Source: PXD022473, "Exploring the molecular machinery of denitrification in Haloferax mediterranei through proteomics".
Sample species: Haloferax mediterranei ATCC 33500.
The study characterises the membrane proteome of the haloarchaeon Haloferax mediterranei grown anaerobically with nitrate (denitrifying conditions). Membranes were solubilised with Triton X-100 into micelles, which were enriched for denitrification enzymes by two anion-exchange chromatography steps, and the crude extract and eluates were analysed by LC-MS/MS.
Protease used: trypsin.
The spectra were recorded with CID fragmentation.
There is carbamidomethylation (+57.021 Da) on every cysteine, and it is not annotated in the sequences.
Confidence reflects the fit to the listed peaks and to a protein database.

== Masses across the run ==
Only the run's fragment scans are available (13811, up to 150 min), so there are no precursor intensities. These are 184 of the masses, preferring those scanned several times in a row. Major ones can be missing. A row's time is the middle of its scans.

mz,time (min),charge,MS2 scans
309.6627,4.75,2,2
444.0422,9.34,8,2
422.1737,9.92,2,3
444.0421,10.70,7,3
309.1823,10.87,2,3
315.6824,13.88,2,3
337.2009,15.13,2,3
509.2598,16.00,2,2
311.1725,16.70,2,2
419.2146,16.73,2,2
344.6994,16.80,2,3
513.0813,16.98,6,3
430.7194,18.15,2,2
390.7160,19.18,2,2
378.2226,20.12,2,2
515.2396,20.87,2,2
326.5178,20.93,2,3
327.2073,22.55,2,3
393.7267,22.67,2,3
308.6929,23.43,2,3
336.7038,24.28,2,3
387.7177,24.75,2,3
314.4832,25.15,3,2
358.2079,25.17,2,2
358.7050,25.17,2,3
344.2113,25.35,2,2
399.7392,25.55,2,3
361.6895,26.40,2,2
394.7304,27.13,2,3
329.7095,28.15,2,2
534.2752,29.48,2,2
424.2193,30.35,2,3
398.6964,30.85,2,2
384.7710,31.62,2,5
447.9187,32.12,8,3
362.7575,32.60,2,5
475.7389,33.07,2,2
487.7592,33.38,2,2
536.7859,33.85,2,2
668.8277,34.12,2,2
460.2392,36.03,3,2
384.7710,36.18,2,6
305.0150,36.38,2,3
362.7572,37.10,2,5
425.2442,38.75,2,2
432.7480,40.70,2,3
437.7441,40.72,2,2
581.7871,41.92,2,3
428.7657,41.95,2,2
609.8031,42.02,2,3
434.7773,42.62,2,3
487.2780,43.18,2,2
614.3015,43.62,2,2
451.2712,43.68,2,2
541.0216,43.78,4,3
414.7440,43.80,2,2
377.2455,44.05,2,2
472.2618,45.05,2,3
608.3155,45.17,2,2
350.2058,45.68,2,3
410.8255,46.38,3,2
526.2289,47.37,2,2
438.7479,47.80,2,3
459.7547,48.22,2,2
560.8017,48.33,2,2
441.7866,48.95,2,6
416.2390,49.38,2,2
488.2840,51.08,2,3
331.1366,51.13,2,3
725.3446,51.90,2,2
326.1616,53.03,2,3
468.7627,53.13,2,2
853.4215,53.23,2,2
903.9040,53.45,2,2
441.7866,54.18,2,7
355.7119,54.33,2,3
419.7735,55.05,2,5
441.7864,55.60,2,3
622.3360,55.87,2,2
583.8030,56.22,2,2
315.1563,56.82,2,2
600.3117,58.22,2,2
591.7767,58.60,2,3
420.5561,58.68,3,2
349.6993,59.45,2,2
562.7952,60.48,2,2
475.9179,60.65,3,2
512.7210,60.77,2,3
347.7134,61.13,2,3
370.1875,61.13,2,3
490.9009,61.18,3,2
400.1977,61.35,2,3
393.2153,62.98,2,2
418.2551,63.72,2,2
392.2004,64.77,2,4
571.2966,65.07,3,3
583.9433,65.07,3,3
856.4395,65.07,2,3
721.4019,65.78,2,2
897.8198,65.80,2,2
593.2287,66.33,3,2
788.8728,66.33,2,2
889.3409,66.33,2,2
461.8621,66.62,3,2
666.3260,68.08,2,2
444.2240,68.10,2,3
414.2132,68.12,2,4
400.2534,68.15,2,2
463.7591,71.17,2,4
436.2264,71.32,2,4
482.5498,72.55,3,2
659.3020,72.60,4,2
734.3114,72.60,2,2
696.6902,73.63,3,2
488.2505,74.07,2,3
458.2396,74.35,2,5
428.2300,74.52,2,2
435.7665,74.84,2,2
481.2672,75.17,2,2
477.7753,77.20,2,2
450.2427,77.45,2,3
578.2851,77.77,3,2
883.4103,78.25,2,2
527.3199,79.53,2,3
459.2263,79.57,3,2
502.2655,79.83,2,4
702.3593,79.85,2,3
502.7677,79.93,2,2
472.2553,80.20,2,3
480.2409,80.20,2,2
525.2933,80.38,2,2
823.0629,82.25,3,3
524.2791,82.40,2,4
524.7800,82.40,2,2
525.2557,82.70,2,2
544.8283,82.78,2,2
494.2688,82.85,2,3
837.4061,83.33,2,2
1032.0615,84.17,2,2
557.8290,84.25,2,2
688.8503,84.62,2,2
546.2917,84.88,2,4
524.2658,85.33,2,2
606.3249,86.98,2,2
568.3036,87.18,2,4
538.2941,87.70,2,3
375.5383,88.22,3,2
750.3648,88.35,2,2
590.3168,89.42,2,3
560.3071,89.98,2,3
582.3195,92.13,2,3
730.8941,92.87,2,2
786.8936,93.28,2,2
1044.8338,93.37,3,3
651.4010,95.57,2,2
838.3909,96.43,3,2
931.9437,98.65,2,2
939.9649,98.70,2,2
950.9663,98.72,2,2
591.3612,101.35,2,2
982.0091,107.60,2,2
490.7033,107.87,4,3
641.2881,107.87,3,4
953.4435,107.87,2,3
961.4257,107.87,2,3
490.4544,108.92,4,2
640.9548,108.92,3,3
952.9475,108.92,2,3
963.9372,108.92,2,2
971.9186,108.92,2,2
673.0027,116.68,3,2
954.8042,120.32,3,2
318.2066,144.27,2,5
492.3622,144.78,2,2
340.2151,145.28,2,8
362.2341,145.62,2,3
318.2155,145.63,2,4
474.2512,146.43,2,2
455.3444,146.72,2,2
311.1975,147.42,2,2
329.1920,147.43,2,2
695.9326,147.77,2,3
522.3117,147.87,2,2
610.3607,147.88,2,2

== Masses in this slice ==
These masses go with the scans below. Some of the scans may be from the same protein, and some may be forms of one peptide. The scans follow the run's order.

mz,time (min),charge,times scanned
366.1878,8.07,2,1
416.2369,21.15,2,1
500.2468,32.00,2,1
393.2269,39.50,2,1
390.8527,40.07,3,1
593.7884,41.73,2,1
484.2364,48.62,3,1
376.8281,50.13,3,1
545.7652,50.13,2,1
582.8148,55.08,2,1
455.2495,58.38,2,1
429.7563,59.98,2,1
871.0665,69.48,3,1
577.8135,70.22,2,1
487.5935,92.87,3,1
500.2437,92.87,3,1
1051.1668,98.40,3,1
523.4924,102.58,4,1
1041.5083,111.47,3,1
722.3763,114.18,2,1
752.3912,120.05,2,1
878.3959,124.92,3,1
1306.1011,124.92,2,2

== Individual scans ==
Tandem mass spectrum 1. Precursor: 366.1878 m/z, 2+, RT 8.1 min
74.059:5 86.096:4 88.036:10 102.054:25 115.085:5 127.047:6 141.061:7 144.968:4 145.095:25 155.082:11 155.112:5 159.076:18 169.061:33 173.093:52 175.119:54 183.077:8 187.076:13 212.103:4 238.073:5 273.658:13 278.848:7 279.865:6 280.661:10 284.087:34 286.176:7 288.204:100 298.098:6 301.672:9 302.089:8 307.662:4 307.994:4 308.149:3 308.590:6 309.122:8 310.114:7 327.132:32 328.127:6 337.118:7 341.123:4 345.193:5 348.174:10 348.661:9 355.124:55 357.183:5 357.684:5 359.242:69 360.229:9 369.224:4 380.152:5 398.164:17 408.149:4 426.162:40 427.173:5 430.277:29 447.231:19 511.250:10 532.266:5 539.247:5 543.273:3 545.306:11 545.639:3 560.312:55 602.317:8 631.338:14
Labelled peaks:
  175.12 y(1)+ +R
  288.20 y(2)+ +I
  359.24 y(3)+ +A
  430.28 y(4)+ +A
  545.31 y(5)+ +D
  169.06 b(2)-H2O+
  284.09 b(3)-H2O+
  355.12 b(4)-H2O+
  426.16 b(5)-H2O+
  539.25 b(6)-H2O+
  102.05 a(1)+
  159.08 a(2)+
  357.18 p-H2O++
  86.10 immonium L/I
Proposed peptide: EGDAAIR
ID confidence: near certain
Close rivals: -
Source protein: Uncharacterized protein (HFX_0697, I3R2G0)

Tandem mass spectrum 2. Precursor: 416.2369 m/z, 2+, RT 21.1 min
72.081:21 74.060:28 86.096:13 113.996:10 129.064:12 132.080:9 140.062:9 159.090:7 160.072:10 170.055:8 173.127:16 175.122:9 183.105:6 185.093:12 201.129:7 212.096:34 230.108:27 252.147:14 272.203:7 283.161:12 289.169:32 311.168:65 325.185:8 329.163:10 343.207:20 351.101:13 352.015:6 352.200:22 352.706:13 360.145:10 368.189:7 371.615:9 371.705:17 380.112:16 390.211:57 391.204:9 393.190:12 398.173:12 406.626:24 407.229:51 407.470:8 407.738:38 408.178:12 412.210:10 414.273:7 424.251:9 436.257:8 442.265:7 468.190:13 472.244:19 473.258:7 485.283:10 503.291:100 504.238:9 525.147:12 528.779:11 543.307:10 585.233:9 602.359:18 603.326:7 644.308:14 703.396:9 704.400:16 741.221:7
Labelled peaks:
  175.12 y(1)+ +R
  390.21 y(4)+ +TGG
  503.29 y(5)+ +L
  252.15 y(5)++
  602.36 y(6)+ +V
  703.40 y(7)+ +T
  352.20 y(7)++
  129.06 b(2)+ +GA
  230.11 b(3)+ +T
  442.27 b(5)+ +VL
  543.31 b(6)+ +T
  485.28 y(5)-H2O+
  343.21 y(7)-H2O++
  311.17 b(4)-H2O+
  424.25 b(5)-H2O+
  407.23 p-H2O++
  72.08 immonium V
  74.06 immonium T
  86.10 immonium L/I
Proposed peptide: GATVLTGGR
ID confidence: near certain
Close rivals: -
Source protein: Aldehyde dehydrogenase (gabD2, I3R7V3)

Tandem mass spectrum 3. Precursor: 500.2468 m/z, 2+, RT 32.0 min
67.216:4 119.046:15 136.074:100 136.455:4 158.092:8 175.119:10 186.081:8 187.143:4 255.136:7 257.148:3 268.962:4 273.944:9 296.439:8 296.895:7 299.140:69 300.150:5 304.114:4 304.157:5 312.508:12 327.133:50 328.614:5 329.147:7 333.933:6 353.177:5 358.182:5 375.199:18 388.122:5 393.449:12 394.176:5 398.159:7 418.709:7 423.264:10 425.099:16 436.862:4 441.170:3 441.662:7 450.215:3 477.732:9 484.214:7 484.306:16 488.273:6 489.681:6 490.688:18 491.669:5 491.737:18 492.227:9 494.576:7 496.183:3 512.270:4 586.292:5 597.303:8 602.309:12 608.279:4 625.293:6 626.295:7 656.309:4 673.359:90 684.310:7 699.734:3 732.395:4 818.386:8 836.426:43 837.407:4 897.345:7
Labelled peaks:
  175.12 y(1)+ +R
  304.16 y(2)+ +E
  375.20 y(3)+ +A
  673.36 y(6)+ +ANL
  836.43 y(7)+ +Y
  418.71 y(7)++
  327.13 b(2)+ +YY
  625.29 b(5)+ +ANL
  158.09 y(1)-NH3+
  608.28 b(5)-NH3+
  299.14 a(2)+
  597.30 a(5)+
  491.74 p-NH3++
  136.07 immonium Y
Proposed peptide: YYANLAER
ID confidence: very likely
Close rivals: -
Source protein: Aldehyde dehydrogenase (gabD2, I3R7V3)

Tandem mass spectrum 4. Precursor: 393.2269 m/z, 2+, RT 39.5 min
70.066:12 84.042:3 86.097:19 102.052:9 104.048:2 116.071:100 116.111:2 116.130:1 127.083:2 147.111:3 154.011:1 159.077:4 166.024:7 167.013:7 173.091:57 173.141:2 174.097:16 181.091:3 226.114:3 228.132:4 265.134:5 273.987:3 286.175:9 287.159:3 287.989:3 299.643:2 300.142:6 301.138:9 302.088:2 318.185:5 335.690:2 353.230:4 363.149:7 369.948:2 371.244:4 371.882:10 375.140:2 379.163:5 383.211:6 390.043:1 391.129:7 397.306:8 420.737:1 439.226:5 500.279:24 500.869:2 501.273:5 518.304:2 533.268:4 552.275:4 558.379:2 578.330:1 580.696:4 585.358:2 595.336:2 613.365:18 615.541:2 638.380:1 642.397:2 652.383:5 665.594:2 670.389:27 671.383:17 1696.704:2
Labelled peaks:
  116.07 y(1)+ +P
  173.09 y(2)+ +G
  286.18 y(3)+ +L
  371.24 b(3)+ +RLT
  500.28 b(4)+ +E
  613.37 b(5)+ +L
  670.39 b(6)+ +G
  353.23 b(3)-H2O+
  652.38 b(6)-H2O+
  70.07 immonium P
  86.10 immonium L/I
Proposed peptide: RLTELGP
ID confidence: very likely
Close rivals: -
Source protein: Aldehyde dehydrogenase (gabD2, I3R7V3)

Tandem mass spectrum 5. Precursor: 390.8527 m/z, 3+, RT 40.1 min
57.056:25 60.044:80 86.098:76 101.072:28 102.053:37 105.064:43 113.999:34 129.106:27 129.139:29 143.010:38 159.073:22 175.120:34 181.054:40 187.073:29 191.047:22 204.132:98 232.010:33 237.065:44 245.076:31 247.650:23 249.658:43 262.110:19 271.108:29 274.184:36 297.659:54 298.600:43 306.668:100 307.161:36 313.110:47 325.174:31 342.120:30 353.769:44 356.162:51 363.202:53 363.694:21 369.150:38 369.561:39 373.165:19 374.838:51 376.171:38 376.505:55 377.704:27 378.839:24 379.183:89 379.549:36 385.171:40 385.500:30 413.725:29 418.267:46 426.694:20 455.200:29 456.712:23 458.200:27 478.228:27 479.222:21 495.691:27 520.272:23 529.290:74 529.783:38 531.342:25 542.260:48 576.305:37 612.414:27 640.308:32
Labelled peaks: none
Proposed peptide: unassigned

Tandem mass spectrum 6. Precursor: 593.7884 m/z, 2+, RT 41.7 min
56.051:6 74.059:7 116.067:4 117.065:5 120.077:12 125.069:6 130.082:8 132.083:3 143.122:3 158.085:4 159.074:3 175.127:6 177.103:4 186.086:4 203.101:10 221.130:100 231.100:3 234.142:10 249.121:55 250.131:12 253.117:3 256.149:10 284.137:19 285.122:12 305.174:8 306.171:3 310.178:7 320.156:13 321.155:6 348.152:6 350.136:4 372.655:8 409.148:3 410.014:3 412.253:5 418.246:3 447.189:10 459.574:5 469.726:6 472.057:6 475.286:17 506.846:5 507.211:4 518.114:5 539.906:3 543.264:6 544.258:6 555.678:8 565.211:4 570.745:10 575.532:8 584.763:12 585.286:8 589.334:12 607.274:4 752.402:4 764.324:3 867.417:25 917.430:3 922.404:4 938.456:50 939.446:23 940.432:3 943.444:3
Labelled peaks:
  234.14 y(2)+ +SK
  475.29 y(5)+ +GIA
  589.33 y(6)+ +N
  752.40 y(7)+ +Y
  867.42 y(8)+ +D
  938.46 y(9)+ +A
  469.73 y(9)++
  543.26 y(10)++ +F
  249.12 b(2)+ +TF
  320.16 b(3)+ +A
  74.06 a(1)+
  221.13 a(2)+
  585.29 p-NH3++
  159.07 int(AS)
Proposed peptide: TFADYNGIASK
ID confidence: near certain
Close rivals: -
Source protein: NADH dehydrogenase, subunit N (Ubiquinone) (nuoN, I3R394)

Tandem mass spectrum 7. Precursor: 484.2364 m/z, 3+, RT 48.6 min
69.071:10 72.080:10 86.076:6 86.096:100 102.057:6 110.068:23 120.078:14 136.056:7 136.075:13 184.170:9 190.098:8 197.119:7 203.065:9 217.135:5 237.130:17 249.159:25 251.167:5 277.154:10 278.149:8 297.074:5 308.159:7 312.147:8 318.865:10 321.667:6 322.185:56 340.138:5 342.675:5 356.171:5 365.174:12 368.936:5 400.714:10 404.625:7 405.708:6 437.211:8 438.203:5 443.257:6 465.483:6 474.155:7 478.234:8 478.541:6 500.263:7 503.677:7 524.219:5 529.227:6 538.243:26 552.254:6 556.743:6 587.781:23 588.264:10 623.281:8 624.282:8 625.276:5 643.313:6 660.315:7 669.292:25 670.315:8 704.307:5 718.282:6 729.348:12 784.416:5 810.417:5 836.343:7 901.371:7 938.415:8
Labelled peaks:
  322.19 y(2)+ +FR
  437.21 y(3)+ +D
  623.28 y(5)+ +AD
  312.15 y(5)++
  938.42 y(8)+ +ESV
  538.24 y(9)++ +H
  587.78 y(10)++ +V
  277.15 b(2)+ +IY
  321.67 b(5)++ +VHE
  729.35 b(6)+ +S
  660.32 y(11)-H2O++
  356.17 b(6)-H2O++
  810.42 b(7)-H2O+
  405.71 b(7)-H2O++
  249.16 a(2)+
  478.23 p-H2O+++
  72.08 immonium V
  86.10 immonium L/I
  110.07 immonium H
  120.08 immonium F
  136.08 immonium Y
Proposed peptide: IYVHESVADDFR
ID confidence: near certain
Close rivals: -
Source protein: Aldehyde dehydrogenase (gabD2, I3R7V3)

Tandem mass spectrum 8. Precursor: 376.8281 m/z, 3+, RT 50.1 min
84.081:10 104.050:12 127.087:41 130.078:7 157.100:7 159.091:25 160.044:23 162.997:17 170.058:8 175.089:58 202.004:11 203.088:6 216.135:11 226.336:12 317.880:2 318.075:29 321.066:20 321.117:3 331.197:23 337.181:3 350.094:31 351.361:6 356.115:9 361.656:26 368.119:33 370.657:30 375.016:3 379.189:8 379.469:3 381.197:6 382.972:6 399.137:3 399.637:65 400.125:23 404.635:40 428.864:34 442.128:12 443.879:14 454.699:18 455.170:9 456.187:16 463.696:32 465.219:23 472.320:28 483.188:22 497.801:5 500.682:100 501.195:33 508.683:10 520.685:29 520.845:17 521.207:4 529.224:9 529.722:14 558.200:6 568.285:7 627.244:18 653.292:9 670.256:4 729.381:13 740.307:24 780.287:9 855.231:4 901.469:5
Labelled peaks:
  331.20 y(3)+ +PSK
  740.31 y(6)+ +IE(+37.95)E
  370.66 y(6)++
  463.70 y(7)++ +W
  529.22 y(8)++ +M
  203.09 b(2)+ +AM
  216.14 y(2)-H2O+
  157.10 y(3)-H2O++
  361.66 y(6)-H2O++
  454.70 y(7)-H2O++
  175.09 a(2)+
  84.08 immonium K-NH3
  104.05 immonium M
  159.09 immonium W
Proposed peptide: AMWIEEPSK with a calcium ion in place of two protons (+37.947 Da); the site is not settled
ID confidence: likely
Close rivals: -
Source protein: NADH dehydrogenase, subunit N (Ubiquinone) (nuoN, I3R394), if the peptide is right

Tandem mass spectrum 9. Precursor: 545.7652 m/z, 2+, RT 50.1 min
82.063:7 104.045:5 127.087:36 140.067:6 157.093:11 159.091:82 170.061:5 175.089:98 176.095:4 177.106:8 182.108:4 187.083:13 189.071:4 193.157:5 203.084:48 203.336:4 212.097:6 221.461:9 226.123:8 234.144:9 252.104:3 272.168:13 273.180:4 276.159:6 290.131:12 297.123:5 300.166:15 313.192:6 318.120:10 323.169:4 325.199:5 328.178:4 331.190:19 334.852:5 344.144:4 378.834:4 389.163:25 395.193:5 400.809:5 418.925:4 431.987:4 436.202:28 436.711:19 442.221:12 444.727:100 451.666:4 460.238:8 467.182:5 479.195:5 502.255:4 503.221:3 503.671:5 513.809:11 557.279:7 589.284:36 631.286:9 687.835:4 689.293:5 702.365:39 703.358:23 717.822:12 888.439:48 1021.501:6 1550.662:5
Labelled peaks:
  234.14 y(2)+ +SK
  460.24 y(4)+ +EP
  589.28 y(5)+ +E
  702.37 y(6)+ +I
  888.44 y(7)+ +W
  444.73 y(7)++
  203.08 b(2)+ +AM
  389.16 b(3)+ +W
  502.26 b(4)+ +I
  631.29 b(5)+ +E
  313.19 y(3)-H2O+
  442.22 y(4)-H2O+
  175.09 a(2)+
  159.09 immonium W
Proposed peptide: AMWIEEPSK
ID confidence: near certain
Close rivals: -
Source protein: NADH dehydrogenase, subunit N (Ubiquinone) (nuoN, I3R394)

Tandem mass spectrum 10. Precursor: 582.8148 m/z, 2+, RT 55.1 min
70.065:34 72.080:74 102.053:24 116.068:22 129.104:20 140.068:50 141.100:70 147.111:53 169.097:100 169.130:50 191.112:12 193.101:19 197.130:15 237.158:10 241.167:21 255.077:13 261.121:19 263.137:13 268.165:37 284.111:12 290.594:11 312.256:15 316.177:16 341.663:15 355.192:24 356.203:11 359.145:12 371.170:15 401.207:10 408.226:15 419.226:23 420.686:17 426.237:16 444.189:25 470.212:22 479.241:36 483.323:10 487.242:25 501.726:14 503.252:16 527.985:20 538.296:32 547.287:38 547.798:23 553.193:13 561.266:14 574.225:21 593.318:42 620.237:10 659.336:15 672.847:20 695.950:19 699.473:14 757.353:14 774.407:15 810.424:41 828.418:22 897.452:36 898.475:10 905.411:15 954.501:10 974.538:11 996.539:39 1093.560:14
Labelled peaks:
  147.11 y(1)+ +K
  479.24 y(5)+
  810.42 y(8)+ +AFL
  897.45 y(9)+ +S
  996.54 y(10)+ +V
  1093.56 y(11)+ +P
  547.29 y(11)++
  169.10 b(2)+ +AP
  268.17 b(3)+ +V
  355.19 b(4)+ +S
  426.24 b(5)+ +A
  538.30 y(11)-H2O++
  408.23 b(5)-H2O+
  141.10 a(2)+
  419.23 int(SAFL)
  70.07 immonium P
  72.08 immonium V
Proposed peptide: APVSAFLSSASK
ID confidence: near certain
Close rivals: -
Source protein: NADH dehydrogenase, subunit N (Ubiquinone) (nuoN, I3R394)

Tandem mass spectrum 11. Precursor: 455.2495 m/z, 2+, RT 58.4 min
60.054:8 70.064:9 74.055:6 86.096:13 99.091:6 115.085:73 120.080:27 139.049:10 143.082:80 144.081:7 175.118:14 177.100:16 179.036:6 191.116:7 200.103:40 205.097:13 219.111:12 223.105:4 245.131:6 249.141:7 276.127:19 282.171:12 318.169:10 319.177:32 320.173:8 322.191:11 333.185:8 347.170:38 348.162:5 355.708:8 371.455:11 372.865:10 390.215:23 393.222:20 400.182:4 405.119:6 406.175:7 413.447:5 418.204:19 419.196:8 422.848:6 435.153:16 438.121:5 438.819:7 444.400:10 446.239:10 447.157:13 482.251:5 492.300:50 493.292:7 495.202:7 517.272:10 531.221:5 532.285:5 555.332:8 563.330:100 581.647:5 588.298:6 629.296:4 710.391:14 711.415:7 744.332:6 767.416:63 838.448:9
Labelled peaks:
  175.12 y(1)+ +R
  322.19 y(2)+ +F
  393.22 y(3)+ +A
  492.30 y(4)+ +V
  563.33 y(5)+ +A
  282.17 y(5)++
  710.39 y(6)+ +F
  355.71 y(6)++
  767.42 y(7)+ +G
  838.45 y(8)+ +A
  143.08 b(2)+ +AA
  200.10 b(3)+ +G
  347.17 b(4)+ +F
  418.20 b(5)+ +A
  517.27 b(6)+ +V
  115.09 a(2)+
  319.18 a(4)+
  390.22 a(5)+
  446.24 p-H2O++
  177.10 int(GF-CO)
  191.12 int(FA-CO)
  205.10 int(GF)
  219.11 int(FA)
  120.08 immonium F
Proposed peptide: AAGFAVAFR
ID confidence: near certain
Close rivals: -
Source protein: NADH dehydrogenase, subunit N (Ubiquinone) (nuoN, I3R394)

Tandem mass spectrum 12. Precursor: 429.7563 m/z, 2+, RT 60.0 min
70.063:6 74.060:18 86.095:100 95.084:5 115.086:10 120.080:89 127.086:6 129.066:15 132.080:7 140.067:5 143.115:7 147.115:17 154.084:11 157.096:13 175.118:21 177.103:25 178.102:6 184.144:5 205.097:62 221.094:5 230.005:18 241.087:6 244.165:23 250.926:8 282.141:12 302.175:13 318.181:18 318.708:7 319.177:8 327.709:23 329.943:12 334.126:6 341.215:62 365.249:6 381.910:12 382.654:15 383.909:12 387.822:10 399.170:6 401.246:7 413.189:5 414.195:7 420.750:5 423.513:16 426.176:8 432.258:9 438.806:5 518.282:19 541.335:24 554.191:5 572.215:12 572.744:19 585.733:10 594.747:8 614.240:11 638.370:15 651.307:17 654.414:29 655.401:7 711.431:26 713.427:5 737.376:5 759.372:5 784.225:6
Labelled peaks:
  147.12 y(1)+ +K
  244.17 y(2)+ +P
  341.22 y(3)+ +P
  541.34 y(5)+ +LS
  654.41 y(6)+ +L
  327.71 y(6)++
  711.43 y(7)+ +G
  205.10 b(2)+ +FG
  318.18 b(3)+ +L
  318.71 y(6)-H2O++
  177.10 a(2)+
  420.75 p-H2O++
  70.06 immonium P
  86.10 immonium L/I
  120.08 immonium F
Proposed peptide: FGLLSPPK
ID confidence: near certain
Close rivals: -
Source protein: Aldehyde dehydrogenase (gabD2, I3R7V3)

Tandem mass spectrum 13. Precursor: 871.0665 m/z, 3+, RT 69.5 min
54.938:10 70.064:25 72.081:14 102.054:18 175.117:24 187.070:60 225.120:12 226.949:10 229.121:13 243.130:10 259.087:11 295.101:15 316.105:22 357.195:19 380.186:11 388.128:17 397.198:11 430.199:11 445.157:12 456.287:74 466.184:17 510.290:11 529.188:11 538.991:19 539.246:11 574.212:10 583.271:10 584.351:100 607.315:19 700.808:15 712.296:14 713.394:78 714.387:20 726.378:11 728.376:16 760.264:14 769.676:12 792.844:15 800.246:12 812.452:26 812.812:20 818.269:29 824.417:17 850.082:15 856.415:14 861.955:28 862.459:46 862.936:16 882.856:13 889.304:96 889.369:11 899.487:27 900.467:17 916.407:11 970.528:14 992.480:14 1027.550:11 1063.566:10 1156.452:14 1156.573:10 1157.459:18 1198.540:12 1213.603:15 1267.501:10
Labelled peaks:
  175.12 y(1)+ +R
  456.29 y(4)+ +PLA
  584.35 y(6)+ +GA
  713.39 y(7)+ +E
  357.20 y(7)++
  812.45 y(8)+ +V
  899.49 y(9)+ +S
  970.53 y(10)+ +A
  1027.55 y(11)+ +G
  1156.57 y(12)+ +E
  1213.60 y(13)+ +G
  607.32 y(13)++
  728.38 y(15)++ +EL
  861.96 y(18)++ +PAV
  187.07 b(2)+ +AD
  445.16 b(4)+ +EE
  818.27 b(7)+ +EDE
  889.30 b(8)+ +A
  1156.45 b(11)+ +PAV
  800.25 b(7)-H2O+
  1267.50 b(12)-H2O+
  510.29 int(PAVEL)
  70.06 immonium P
  72.08 immonium V
  102.05 immonium E
  862.46 y(18)++ M+1
  1157.46 b(11)+ M+1
Proposed peptide: ADEEEDEAPAVELGEGASVEGAPLAR
ID confidence: near certain
Close rivals: -
Source protein: Uncharacterized protein (HFX_0697, I3R2G0)

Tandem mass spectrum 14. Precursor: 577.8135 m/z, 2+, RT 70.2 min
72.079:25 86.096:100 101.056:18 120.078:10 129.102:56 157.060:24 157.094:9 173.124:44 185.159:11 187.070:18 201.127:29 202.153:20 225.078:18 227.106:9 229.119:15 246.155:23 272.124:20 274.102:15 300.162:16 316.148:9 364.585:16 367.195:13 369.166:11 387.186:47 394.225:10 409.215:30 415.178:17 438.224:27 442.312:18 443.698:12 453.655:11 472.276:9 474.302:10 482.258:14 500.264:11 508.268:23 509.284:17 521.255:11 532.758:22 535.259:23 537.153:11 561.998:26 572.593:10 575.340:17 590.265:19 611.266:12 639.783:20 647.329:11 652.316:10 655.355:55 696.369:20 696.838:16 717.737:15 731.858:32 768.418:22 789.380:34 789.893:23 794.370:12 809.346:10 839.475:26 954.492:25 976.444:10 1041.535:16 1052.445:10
Labelled peaks:
  246.16 y(2)+ +AR
  409.22 y(3)+ +Y
  655.36 y(5)+ +FV
  839.48 y(7)+ +AL
  954.49 y(8)+ +D
  1041.54 y(9)+ +S
  201.13 b(2)+ +LS
  316.15 b(3)+ +D
  387.19 b(4)+ +A
  500.26 b(5)+ +L
  647.33 b(6)+ +F
  482.26 b(5)-H2O+
  173.12 a(2)+
  472.28 a(5)+
  274.10 int(SDA)
  72.08 immonium V
  86.10 immonium L/I
  120.08 immonium F
Proposed peptide: LSDALFVYAR
ID confidence: near certain
Close rivals: -
Source protein: ATP:cob(I)alamin adenosyltransferase (HFX_2398, I3R773)

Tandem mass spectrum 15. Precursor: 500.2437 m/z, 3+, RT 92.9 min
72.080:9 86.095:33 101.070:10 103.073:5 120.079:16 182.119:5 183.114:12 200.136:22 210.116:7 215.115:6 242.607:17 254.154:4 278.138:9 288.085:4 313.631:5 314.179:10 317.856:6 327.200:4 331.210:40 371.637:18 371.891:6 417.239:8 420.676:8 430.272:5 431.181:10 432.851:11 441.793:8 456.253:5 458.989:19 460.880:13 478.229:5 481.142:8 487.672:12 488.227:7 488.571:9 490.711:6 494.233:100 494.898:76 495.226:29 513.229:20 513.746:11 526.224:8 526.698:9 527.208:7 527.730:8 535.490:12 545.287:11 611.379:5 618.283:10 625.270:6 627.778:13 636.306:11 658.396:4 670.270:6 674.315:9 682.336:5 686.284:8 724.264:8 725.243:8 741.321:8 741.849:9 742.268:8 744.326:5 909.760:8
Labelled peaks:
  331.21 y(3)+ +VGR
  430.27 y(4)+ +V
  658.40 y(6)+ +LD
  513.23 y(9)++ +D(+37.95)DV
  636.31 y(11)++ +FV
  742.27 b(6)+
  215.12 y(2)-NH3+
  314.18 y(3)-NH3+
  627.78 y(11)-NH3++
  456.25 b(4)-H2O+
  724.26 b(6)-H2O+
  725.24 b(6)-NH3+
  101.07 a(1)+
  200.14 a(2)+
  494.23 p-H2O+++
  72.08 immonium V
  86.10 immonium L/I
  120.08 immonium F
Proposed peptide: QVFVDDVLDVVGR, carrying a calcium ion in place of two protons (+37.947 Da) at an undetermined site
ID confidence: very likely
Close rivals: -
Source protein: Uncharacterized protein (HFX_0697, I3R2G0)

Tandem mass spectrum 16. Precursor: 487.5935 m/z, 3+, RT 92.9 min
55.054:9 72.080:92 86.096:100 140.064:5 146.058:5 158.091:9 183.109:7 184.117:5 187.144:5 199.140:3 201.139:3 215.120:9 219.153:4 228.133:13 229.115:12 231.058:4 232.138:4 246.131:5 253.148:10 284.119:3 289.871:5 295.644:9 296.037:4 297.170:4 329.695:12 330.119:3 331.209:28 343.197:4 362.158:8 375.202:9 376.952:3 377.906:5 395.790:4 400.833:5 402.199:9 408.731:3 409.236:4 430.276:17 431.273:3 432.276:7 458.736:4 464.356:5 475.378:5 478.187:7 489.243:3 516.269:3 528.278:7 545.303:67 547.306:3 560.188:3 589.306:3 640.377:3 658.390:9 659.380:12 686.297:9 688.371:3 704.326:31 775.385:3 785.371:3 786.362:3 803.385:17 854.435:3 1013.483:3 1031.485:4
Relative to scan 15, this peptide measures about 37.95 Da lighter. The peaks in common include that scan's y(3)+, y(4)+ and y(6)+. Moved by the same mass: scan 15's b(6)+ to 704.33.
Labelled peaks:
  232.14 y(2)+ +GR
  331.21 y(3)+ +V
  430.28 y(4)+ +V
  545.30 y(5)+ +D
  658.39 y(6)+ +L
  329.70 y(6)++
  228.13 b(2)+ +QV
  375.20 b(3)+ +F
  589.31 b(5)+ +VD
  704.33 b(6)+ +D
  803.39 b(7)+ +V
  1031.49 b(9)+ +LD
  158.09 y(1)-NH3+
  528.28 y(5)-NH3+
  640.38 y(6)-H2O+
  785.37 b(7)-H2O+
  786.36 b(7)-NH3+
  1013.48 b(9)-H2O+
  229.12 int(LD)
  72.08 immonium V
  86.10 immonium L/I
Proposed peptide: QVFVDDVLDVVGR
ID confidence: near certain
Close rivals: -
Source protein: Uncharacterized protein (HFX_0697, I3R2G0)

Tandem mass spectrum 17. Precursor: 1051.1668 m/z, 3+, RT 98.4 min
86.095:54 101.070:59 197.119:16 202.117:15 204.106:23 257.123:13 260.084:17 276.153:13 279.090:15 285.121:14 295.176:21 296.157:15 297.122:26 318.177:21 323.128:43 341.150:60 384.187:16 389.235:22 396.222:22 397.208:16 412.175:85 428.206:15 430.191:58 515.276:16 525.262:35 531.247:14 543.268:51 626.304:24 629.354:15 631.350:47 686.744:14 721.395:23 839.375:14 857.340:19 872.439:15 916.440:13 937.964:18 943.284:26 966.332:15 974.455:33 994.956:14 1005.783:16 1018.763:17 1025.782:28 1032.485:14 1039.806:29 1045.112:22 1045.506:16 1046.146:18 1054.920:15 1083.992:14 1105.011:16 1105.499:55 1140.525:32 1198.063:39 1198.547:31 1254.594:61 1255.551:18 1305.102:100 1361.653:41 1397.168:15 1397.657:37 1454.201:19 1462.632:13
Labelled peaks:
  276.15 y(2)+ +EK
  389.24 y(3)+ +L
  631.35 y(5)+ +EL
  994.96 y(17)++
  1105.01 y(19)++ +GY
  1140.53 y(20)++ +A
  1198.06 y(21)++ +D
  1254.59 y(22)++ +L
  1305.10 y(23)++ +T
  1361.65 y(24)++ +L
  1397.17 y(25)++ +A
  430.19 b(4)+
  543.27 b(5)+ +L
  872.44 b(8)+ +TLD
  341.15 b(3)-H2O+
  412.18 b(4)-H2O+
  525.26 b(5)-H2O+
  626.30 b(6)-H2O+
  515.28 a(5)+
  1045.51 p-NH3+++
  86.10 immonium L/I
  101.07 immonium Q
  1397.66 y(25)++ M+1
Proposed peptide: ETQALTLDAGYDYDHDVGSLLDQELLEK
ID confidence: very likely
Close rivals: -
Source protein: Aldehyde dehydrogenase (gabD2, I3R7V3)

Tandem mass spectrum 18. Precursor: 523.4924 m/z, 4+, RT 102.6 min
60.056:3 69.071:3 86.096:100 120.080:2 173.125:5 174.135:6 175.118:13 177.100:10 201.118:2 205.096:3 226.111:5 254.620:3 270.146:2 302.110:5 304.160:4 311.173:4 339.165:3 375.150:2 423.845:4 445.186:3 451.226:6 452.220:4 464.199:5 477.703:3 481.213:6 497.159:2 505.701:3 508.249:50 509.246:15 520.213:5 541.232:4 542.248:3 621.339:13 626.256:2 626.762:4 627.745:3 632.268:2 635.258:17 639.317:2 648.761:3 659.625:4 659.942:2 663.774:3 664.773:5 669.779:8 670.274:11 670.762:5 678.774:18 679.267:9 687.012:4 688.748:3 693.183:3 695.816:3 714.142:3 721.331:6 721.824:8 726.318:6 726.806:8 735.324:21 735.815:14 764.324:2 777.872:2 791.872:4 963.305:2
Labelled peaks: none
Proposed peptide: none found

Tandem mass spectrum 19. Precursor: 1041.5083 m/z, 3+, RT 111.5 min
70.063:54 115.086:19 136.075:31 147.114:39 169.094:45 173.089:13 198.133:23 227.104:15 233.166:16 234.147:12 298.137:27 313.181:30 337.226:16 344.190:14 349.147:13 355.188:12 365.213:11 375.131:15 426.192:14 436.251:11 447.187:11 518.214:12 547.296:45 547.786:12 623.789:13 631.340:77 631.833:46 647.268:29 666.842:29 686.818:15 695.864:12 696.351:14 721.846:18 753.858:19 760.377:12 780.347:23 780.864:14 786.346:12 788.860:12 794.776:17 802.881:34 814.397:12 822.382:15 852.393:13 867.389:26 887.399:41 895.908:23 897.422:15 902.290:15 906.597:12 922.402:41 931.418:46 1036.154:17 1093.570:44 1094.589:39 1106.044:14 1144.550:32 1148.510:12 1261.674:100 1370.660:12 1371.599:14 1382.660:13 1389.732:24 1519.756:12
Relative to scan 10, this peptide measures about 1957.89 Da heavier. Shared peaks include that scan's y(1)+, y(11)+ and y(11)++.
Labelled peaks:
  147.11 y(1)+ +K
  234.15 y(2)+ +S
  1093.57 y(11)+
  547.30 y(11)++
  1261.67 y(13)+ +PA
  631.34 y(13)++
  1389.73 y(15)+ +GA
  1382.66 y(26)++
  1144.55 b(10)+
  1370.66 b(12)+ +PE
  802.88 b(14)++ +AY
  867.39 b(15)++ +E
  895.91 b(16)++ +G
  931.42 b(17)++ +A
  227.10 int(PE)
  298.14 int(APE)
  647.27 int(PEAYEG)
  70.06 immonium P
  136.08 immonium Y
Proposed peptide: TASVPFHFWAPEAYEGAPAPVSAFLSSASK
ID confidence: very likely
Close rivals: -
Source protein: NADH dehydrogenase, subunit N (Ubiquinone) (nuoN, I3R394)

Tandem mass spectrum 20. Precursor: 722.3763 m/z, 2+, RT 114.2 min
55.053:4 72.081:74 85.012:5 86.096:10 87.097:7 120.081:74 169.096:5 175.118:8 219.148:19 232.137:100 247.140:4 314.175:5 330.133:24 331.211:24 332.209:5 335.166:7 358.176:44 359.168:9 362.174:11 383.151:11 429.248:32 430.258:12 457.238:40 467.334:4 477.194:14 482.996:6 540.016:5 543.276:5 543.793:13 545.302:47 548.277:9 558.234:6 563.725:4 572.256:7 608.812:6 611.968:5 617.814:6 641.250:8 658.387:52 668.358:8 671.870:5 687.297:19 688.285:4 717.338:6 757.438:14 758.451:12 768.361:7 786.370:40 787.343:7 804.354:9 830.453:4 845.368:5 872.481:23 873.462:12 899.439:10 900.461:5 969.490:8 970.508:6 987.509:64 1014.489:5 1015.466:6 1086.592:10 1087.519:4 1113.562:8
Relative to scan 16, this peptide measures about 17.02 Da lighter. Recurring here: that scan's y(2)+, y(3)+, y(5)+ and y(6)+. Moved by the same mass: scan 16's b(3)+ to 358.18, b(6)+ to 687.30, b(7)+ to 786.37.
Labelled peaks:
  175.12 y(1)+ +R
  232.14 y(2)+ +G
  331.21 y(3)+ +V
  545.30 y(5)+ +DV
  658.39 y(6)+ +L
  872.48 y(8)+ +DV
  987.51 y(9)+ +D
  1086.59 y(10)+ +V
  543.79 y(10)++
  358.18 b(3)+ +(-17.03)-QVF
  457.24 b(4)+ +V
  687.30 b(6)+ +DD
  786.37 b(7)+ +V
  899.44 b(8)+ +L
  1014.49 b(9)+ +D
  1113.56 b(10)+ +V
  969.49 y(9)-H2O+
  608.81 y(11)-NH3++
  768.36 b(7)-H2O+
  429.25 a(4)+
  477.19 int(FVDD)
  72.08 immonium V
  86.10 immonium L/I
  120.08 immonium F
Proposed peptide: (-17.03)-QVFVDDVLDVVGR
ID confidence: near certain
Close rivals: -
Source protein: Uncharacterized protein (HFX_0697, I3R2G0)

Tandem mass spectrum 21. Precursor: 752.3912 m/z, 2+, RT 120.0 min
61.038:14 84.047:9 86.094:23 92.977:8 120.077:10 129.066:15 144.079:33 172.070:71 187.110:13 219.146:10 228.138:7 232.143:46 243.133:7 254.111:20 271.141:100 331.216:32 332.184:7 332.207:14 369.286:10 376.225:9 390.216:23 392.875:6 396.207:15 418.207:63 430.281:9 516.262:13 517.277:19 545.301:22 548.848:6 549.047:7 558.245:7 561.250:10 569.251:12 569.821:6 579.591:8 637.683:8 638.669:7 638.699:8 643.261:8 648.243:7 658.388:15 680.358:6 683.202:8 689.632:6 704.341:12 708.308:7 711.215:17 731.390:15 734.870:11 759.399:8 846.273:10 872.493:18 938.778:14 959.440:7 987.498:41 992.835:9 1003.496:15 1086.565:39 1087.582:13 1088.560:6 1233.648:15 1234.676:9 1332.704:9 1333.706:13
Against scan 16, this peptide measures about 43.01 Da heavier. Shared peaks include that scan's y(2)+, y(4)+, y(5)+ and y(6)+. Shifted by that mass: that scan's b(2)+ to 271.14, b(3)+ to 418.21.
Labelled peaks:
  232.14 y(2)+ +GR
  430.28 y(4)+ +VV
  545.30 y(5)+ +D
  658.39 y(6)+ +L
  872.49 y(8)+ +DV
  987.50 y(9)+ +D
  1086.57 y(10)+ +V
  1233.65 y(11)+ +F
  1332.70 y(12)+ +V
  172.07 b(1)+ +(+43.01)-Q
  271.14 b(2)+ +V
  418.21 b(3)+ +F
  517.28 b(4)+ +V
  254.11 b(2)-NH3+
  144.08 a(1)+
  390.22 a(3)+
  86.09 immonium L/I
  1333.71 y(12)+ M+1
Proposed peptide: (+43.01)-QVFVDDVLDVVGR
ID confidence: very likely
Close rivals: -
Source protein: Uncharacterized protein (HFX_0697, I3R2G0)

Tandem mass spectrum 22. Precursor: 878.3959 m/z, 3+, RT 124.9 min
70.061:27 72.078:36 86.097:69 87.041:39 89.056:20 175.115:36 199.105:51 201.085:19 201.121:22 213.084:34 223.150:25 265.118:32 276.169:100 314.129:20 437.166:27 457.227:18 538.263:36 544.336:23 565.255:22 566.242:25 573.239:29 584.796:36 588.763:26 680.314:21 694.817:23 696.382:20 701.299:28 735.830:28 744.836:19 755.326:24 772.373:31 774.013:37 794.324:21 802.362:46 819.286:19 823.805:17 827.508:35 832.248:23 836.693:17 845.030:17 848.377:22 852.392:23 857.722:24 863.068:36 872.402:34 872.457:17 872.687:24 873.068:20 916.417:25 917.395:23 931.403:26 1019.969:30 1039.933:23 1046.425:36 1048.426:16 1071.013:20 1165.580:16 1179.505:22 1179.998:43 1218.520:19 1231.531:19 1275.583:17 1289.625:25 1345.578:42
Labelled peaks:
  175.12 y(1)+ +R
  276.17 y(2)+ +T
  538.26 y(4)+ +FD
  802.36 y(6)+ +TY
  931.40 y(7)+ +E
  1046.43 y(8)+ +D
  1345.58 y(11)+ +AEV
  774.01 y(20)+++
  199.11 b(2)+ +TP
  314.13 b(3)+ +D
  872.40 p-H2O+++
  70.06 immonium P
  72.08 immonium V
  86.10 immonium L/I
Proposed peptide: TPDGPQTLEDVLAEVDETYFDTR with a sodium ion in place of a proton (+21.982 Da); the site is not settled
ID confidence: toss-up
Close rivals: -
Source protein: Uncharacterized protein (HFX_0697, I3R2G0), if the peptide is right

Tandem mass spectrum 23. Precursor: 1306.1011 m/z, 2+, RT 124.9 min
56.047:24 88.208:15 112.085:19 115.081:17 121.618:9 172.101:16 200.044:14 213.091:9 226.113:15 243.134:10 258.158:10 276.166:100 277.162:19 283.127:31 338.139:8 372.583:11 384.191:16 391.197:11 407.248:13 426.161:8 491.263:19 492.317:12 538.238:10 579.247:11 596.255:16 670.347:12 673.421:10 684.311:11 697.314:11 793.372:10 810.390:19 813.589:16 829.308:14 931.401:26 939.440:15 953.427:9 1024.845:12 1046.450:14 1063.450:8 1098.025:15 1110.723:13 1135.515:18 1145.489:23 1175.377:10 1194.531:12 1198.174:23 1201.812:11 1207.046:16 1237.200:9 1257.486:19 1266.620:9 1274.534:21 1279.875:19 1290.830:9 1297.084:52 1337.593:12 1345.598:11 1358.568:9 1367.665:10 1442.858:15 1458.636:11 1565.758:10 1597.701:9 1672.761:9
Labelled peaks:
  276.17 y(2)+ +TR
  391.20 y(3)+ +D
  931.40 y(7)+
  1046.45 y(8)+ +D
  1145.49 y(9)+ +V
  1274.53 y(10)+ +E
  1345.60 y(11)+ +A
  1672.76 y(14)+ +DVL
  1207.05 y(21)++
  697.31 b(7)+
  810.39 b(8)+ +L
  939.44 b(9)+ +E
  1266.62 b(12)+ +DVL
  1565.76 b(15)+ +AEV
  258.16 y(2)-H2O+
  684.31 y(5)-NH3+
  579.25 b(6)-NH3+
  793.37 b(8)-NH3+
  1135.52 b(11)-H2O+
  1297.08 p-H2O++
  243.13 int(LE)
  426.16 int(YFD)
  112.09 immonium R-NH3
Proposed peptide: TPDGPQTLEDVLAEVDETYFDTR
ID confidence: near certain
Close rivals: -
Source protein: Uncharacterized protein (HFX_0697, I3R2G0)

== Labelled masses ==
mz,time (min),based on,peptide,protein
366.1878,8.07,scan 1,EGDAAIR,Uncharacterized protein (I3R2G0)
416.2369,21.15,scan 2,GATVLTGGR,gabD2
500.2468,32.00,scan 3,YYANLAER,gabD2
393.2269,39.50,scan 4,RLTELGP,gabD2
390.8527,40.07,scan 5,unknown,-
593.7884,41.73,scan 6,TFADYNGIASK,nuoN
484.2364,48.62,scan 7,IYVHESVADDFR,gabD2
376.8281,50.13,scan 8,AMWIEEPSK + a calcium ion in place of two protons (+37.947 Da) (site open) (uncertain),"nuoN, if the peptide is right"
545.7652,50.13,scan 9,AMWIEEPSK,nuoN
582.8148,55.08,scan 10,APVSAFLSSASK,nuoN
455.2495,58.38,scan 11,AAGFAVAFR,nuoN
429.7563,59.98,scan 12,FGLLSPPK,gabD2
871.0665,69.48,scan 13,ADEEEDEAPAVELGEGASVEGAPLAR,Uncharacterized protein (I3R2G0)
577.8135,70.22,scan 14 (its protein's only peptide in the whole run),LSDALFVYAR,ATP:cob(I)alamin adenosyltransferase (I3R773) (rests on one peptide)
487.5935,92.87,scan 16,QVFVDDVLDVVGR,Uncharacterized protein (I3R2G0)
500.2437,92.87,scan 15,QVFVDDVLDVVGR with a calcium ion in place of two protons (+37.947 Da) (unlocalised),Uncharacterized protein (I3R2G0)
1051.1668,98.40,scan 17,ETQALTLDAGYDYDHDVGSLLDQELLEK,gabD2
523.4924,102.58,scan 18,unknown,-
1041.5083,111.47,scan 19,TASVPFHFWAPEAYEGAPAPVSAFLSSASK,nuoN
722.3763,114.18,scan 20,(-17.03)-QVFVDDVLDVVGR,Uncharacterized protein (I3R2G0)
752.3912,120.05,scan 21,(+43.01)-QVFVDDVLDVVGR,Uncharacterized protein (I3R2G0)
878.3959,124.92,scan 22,"TPDGPQTLEDVLAEVDETYFDTR and a sodium ion in place of a proton (+21.982 Da), position not fixed by the fragments (only a guess)","Uncharacterized protein (I3R2G0), if the peptide is right"
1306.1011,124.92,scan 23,TPDGPQTLEDVLAEVDETYFDTR,Uncharacterized protein (I3R2G0)

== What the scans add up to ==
- Scans 1, 13, 15, 16, 20, 21 and 23: 4 peptides of Uncharacterized protein (HFX_0697, I3R2G0). These scans cover residues 2-27 and 45-87 of its 93 residues. Scan 22 may belong here too.
- Scans 2, 3, 4, 7, 12 and 17: 6 peptides of Aldehyde dehydrogenase (gabD2, I3R7V3). These scans cover residues 120-127, 297-308, 314-341, 353-361, 489-496 and 515-521 of its 521 residues.
- Scans 6, 9, 10, 11 and 19: 5 peptides of NADH dehydrogenase, subunit N (Ubiquinone) (nuoN, I3R394). These scans cover residues 231-269, 381-391 and 454-462 of its 506 residues. Scan 8 may belong here too.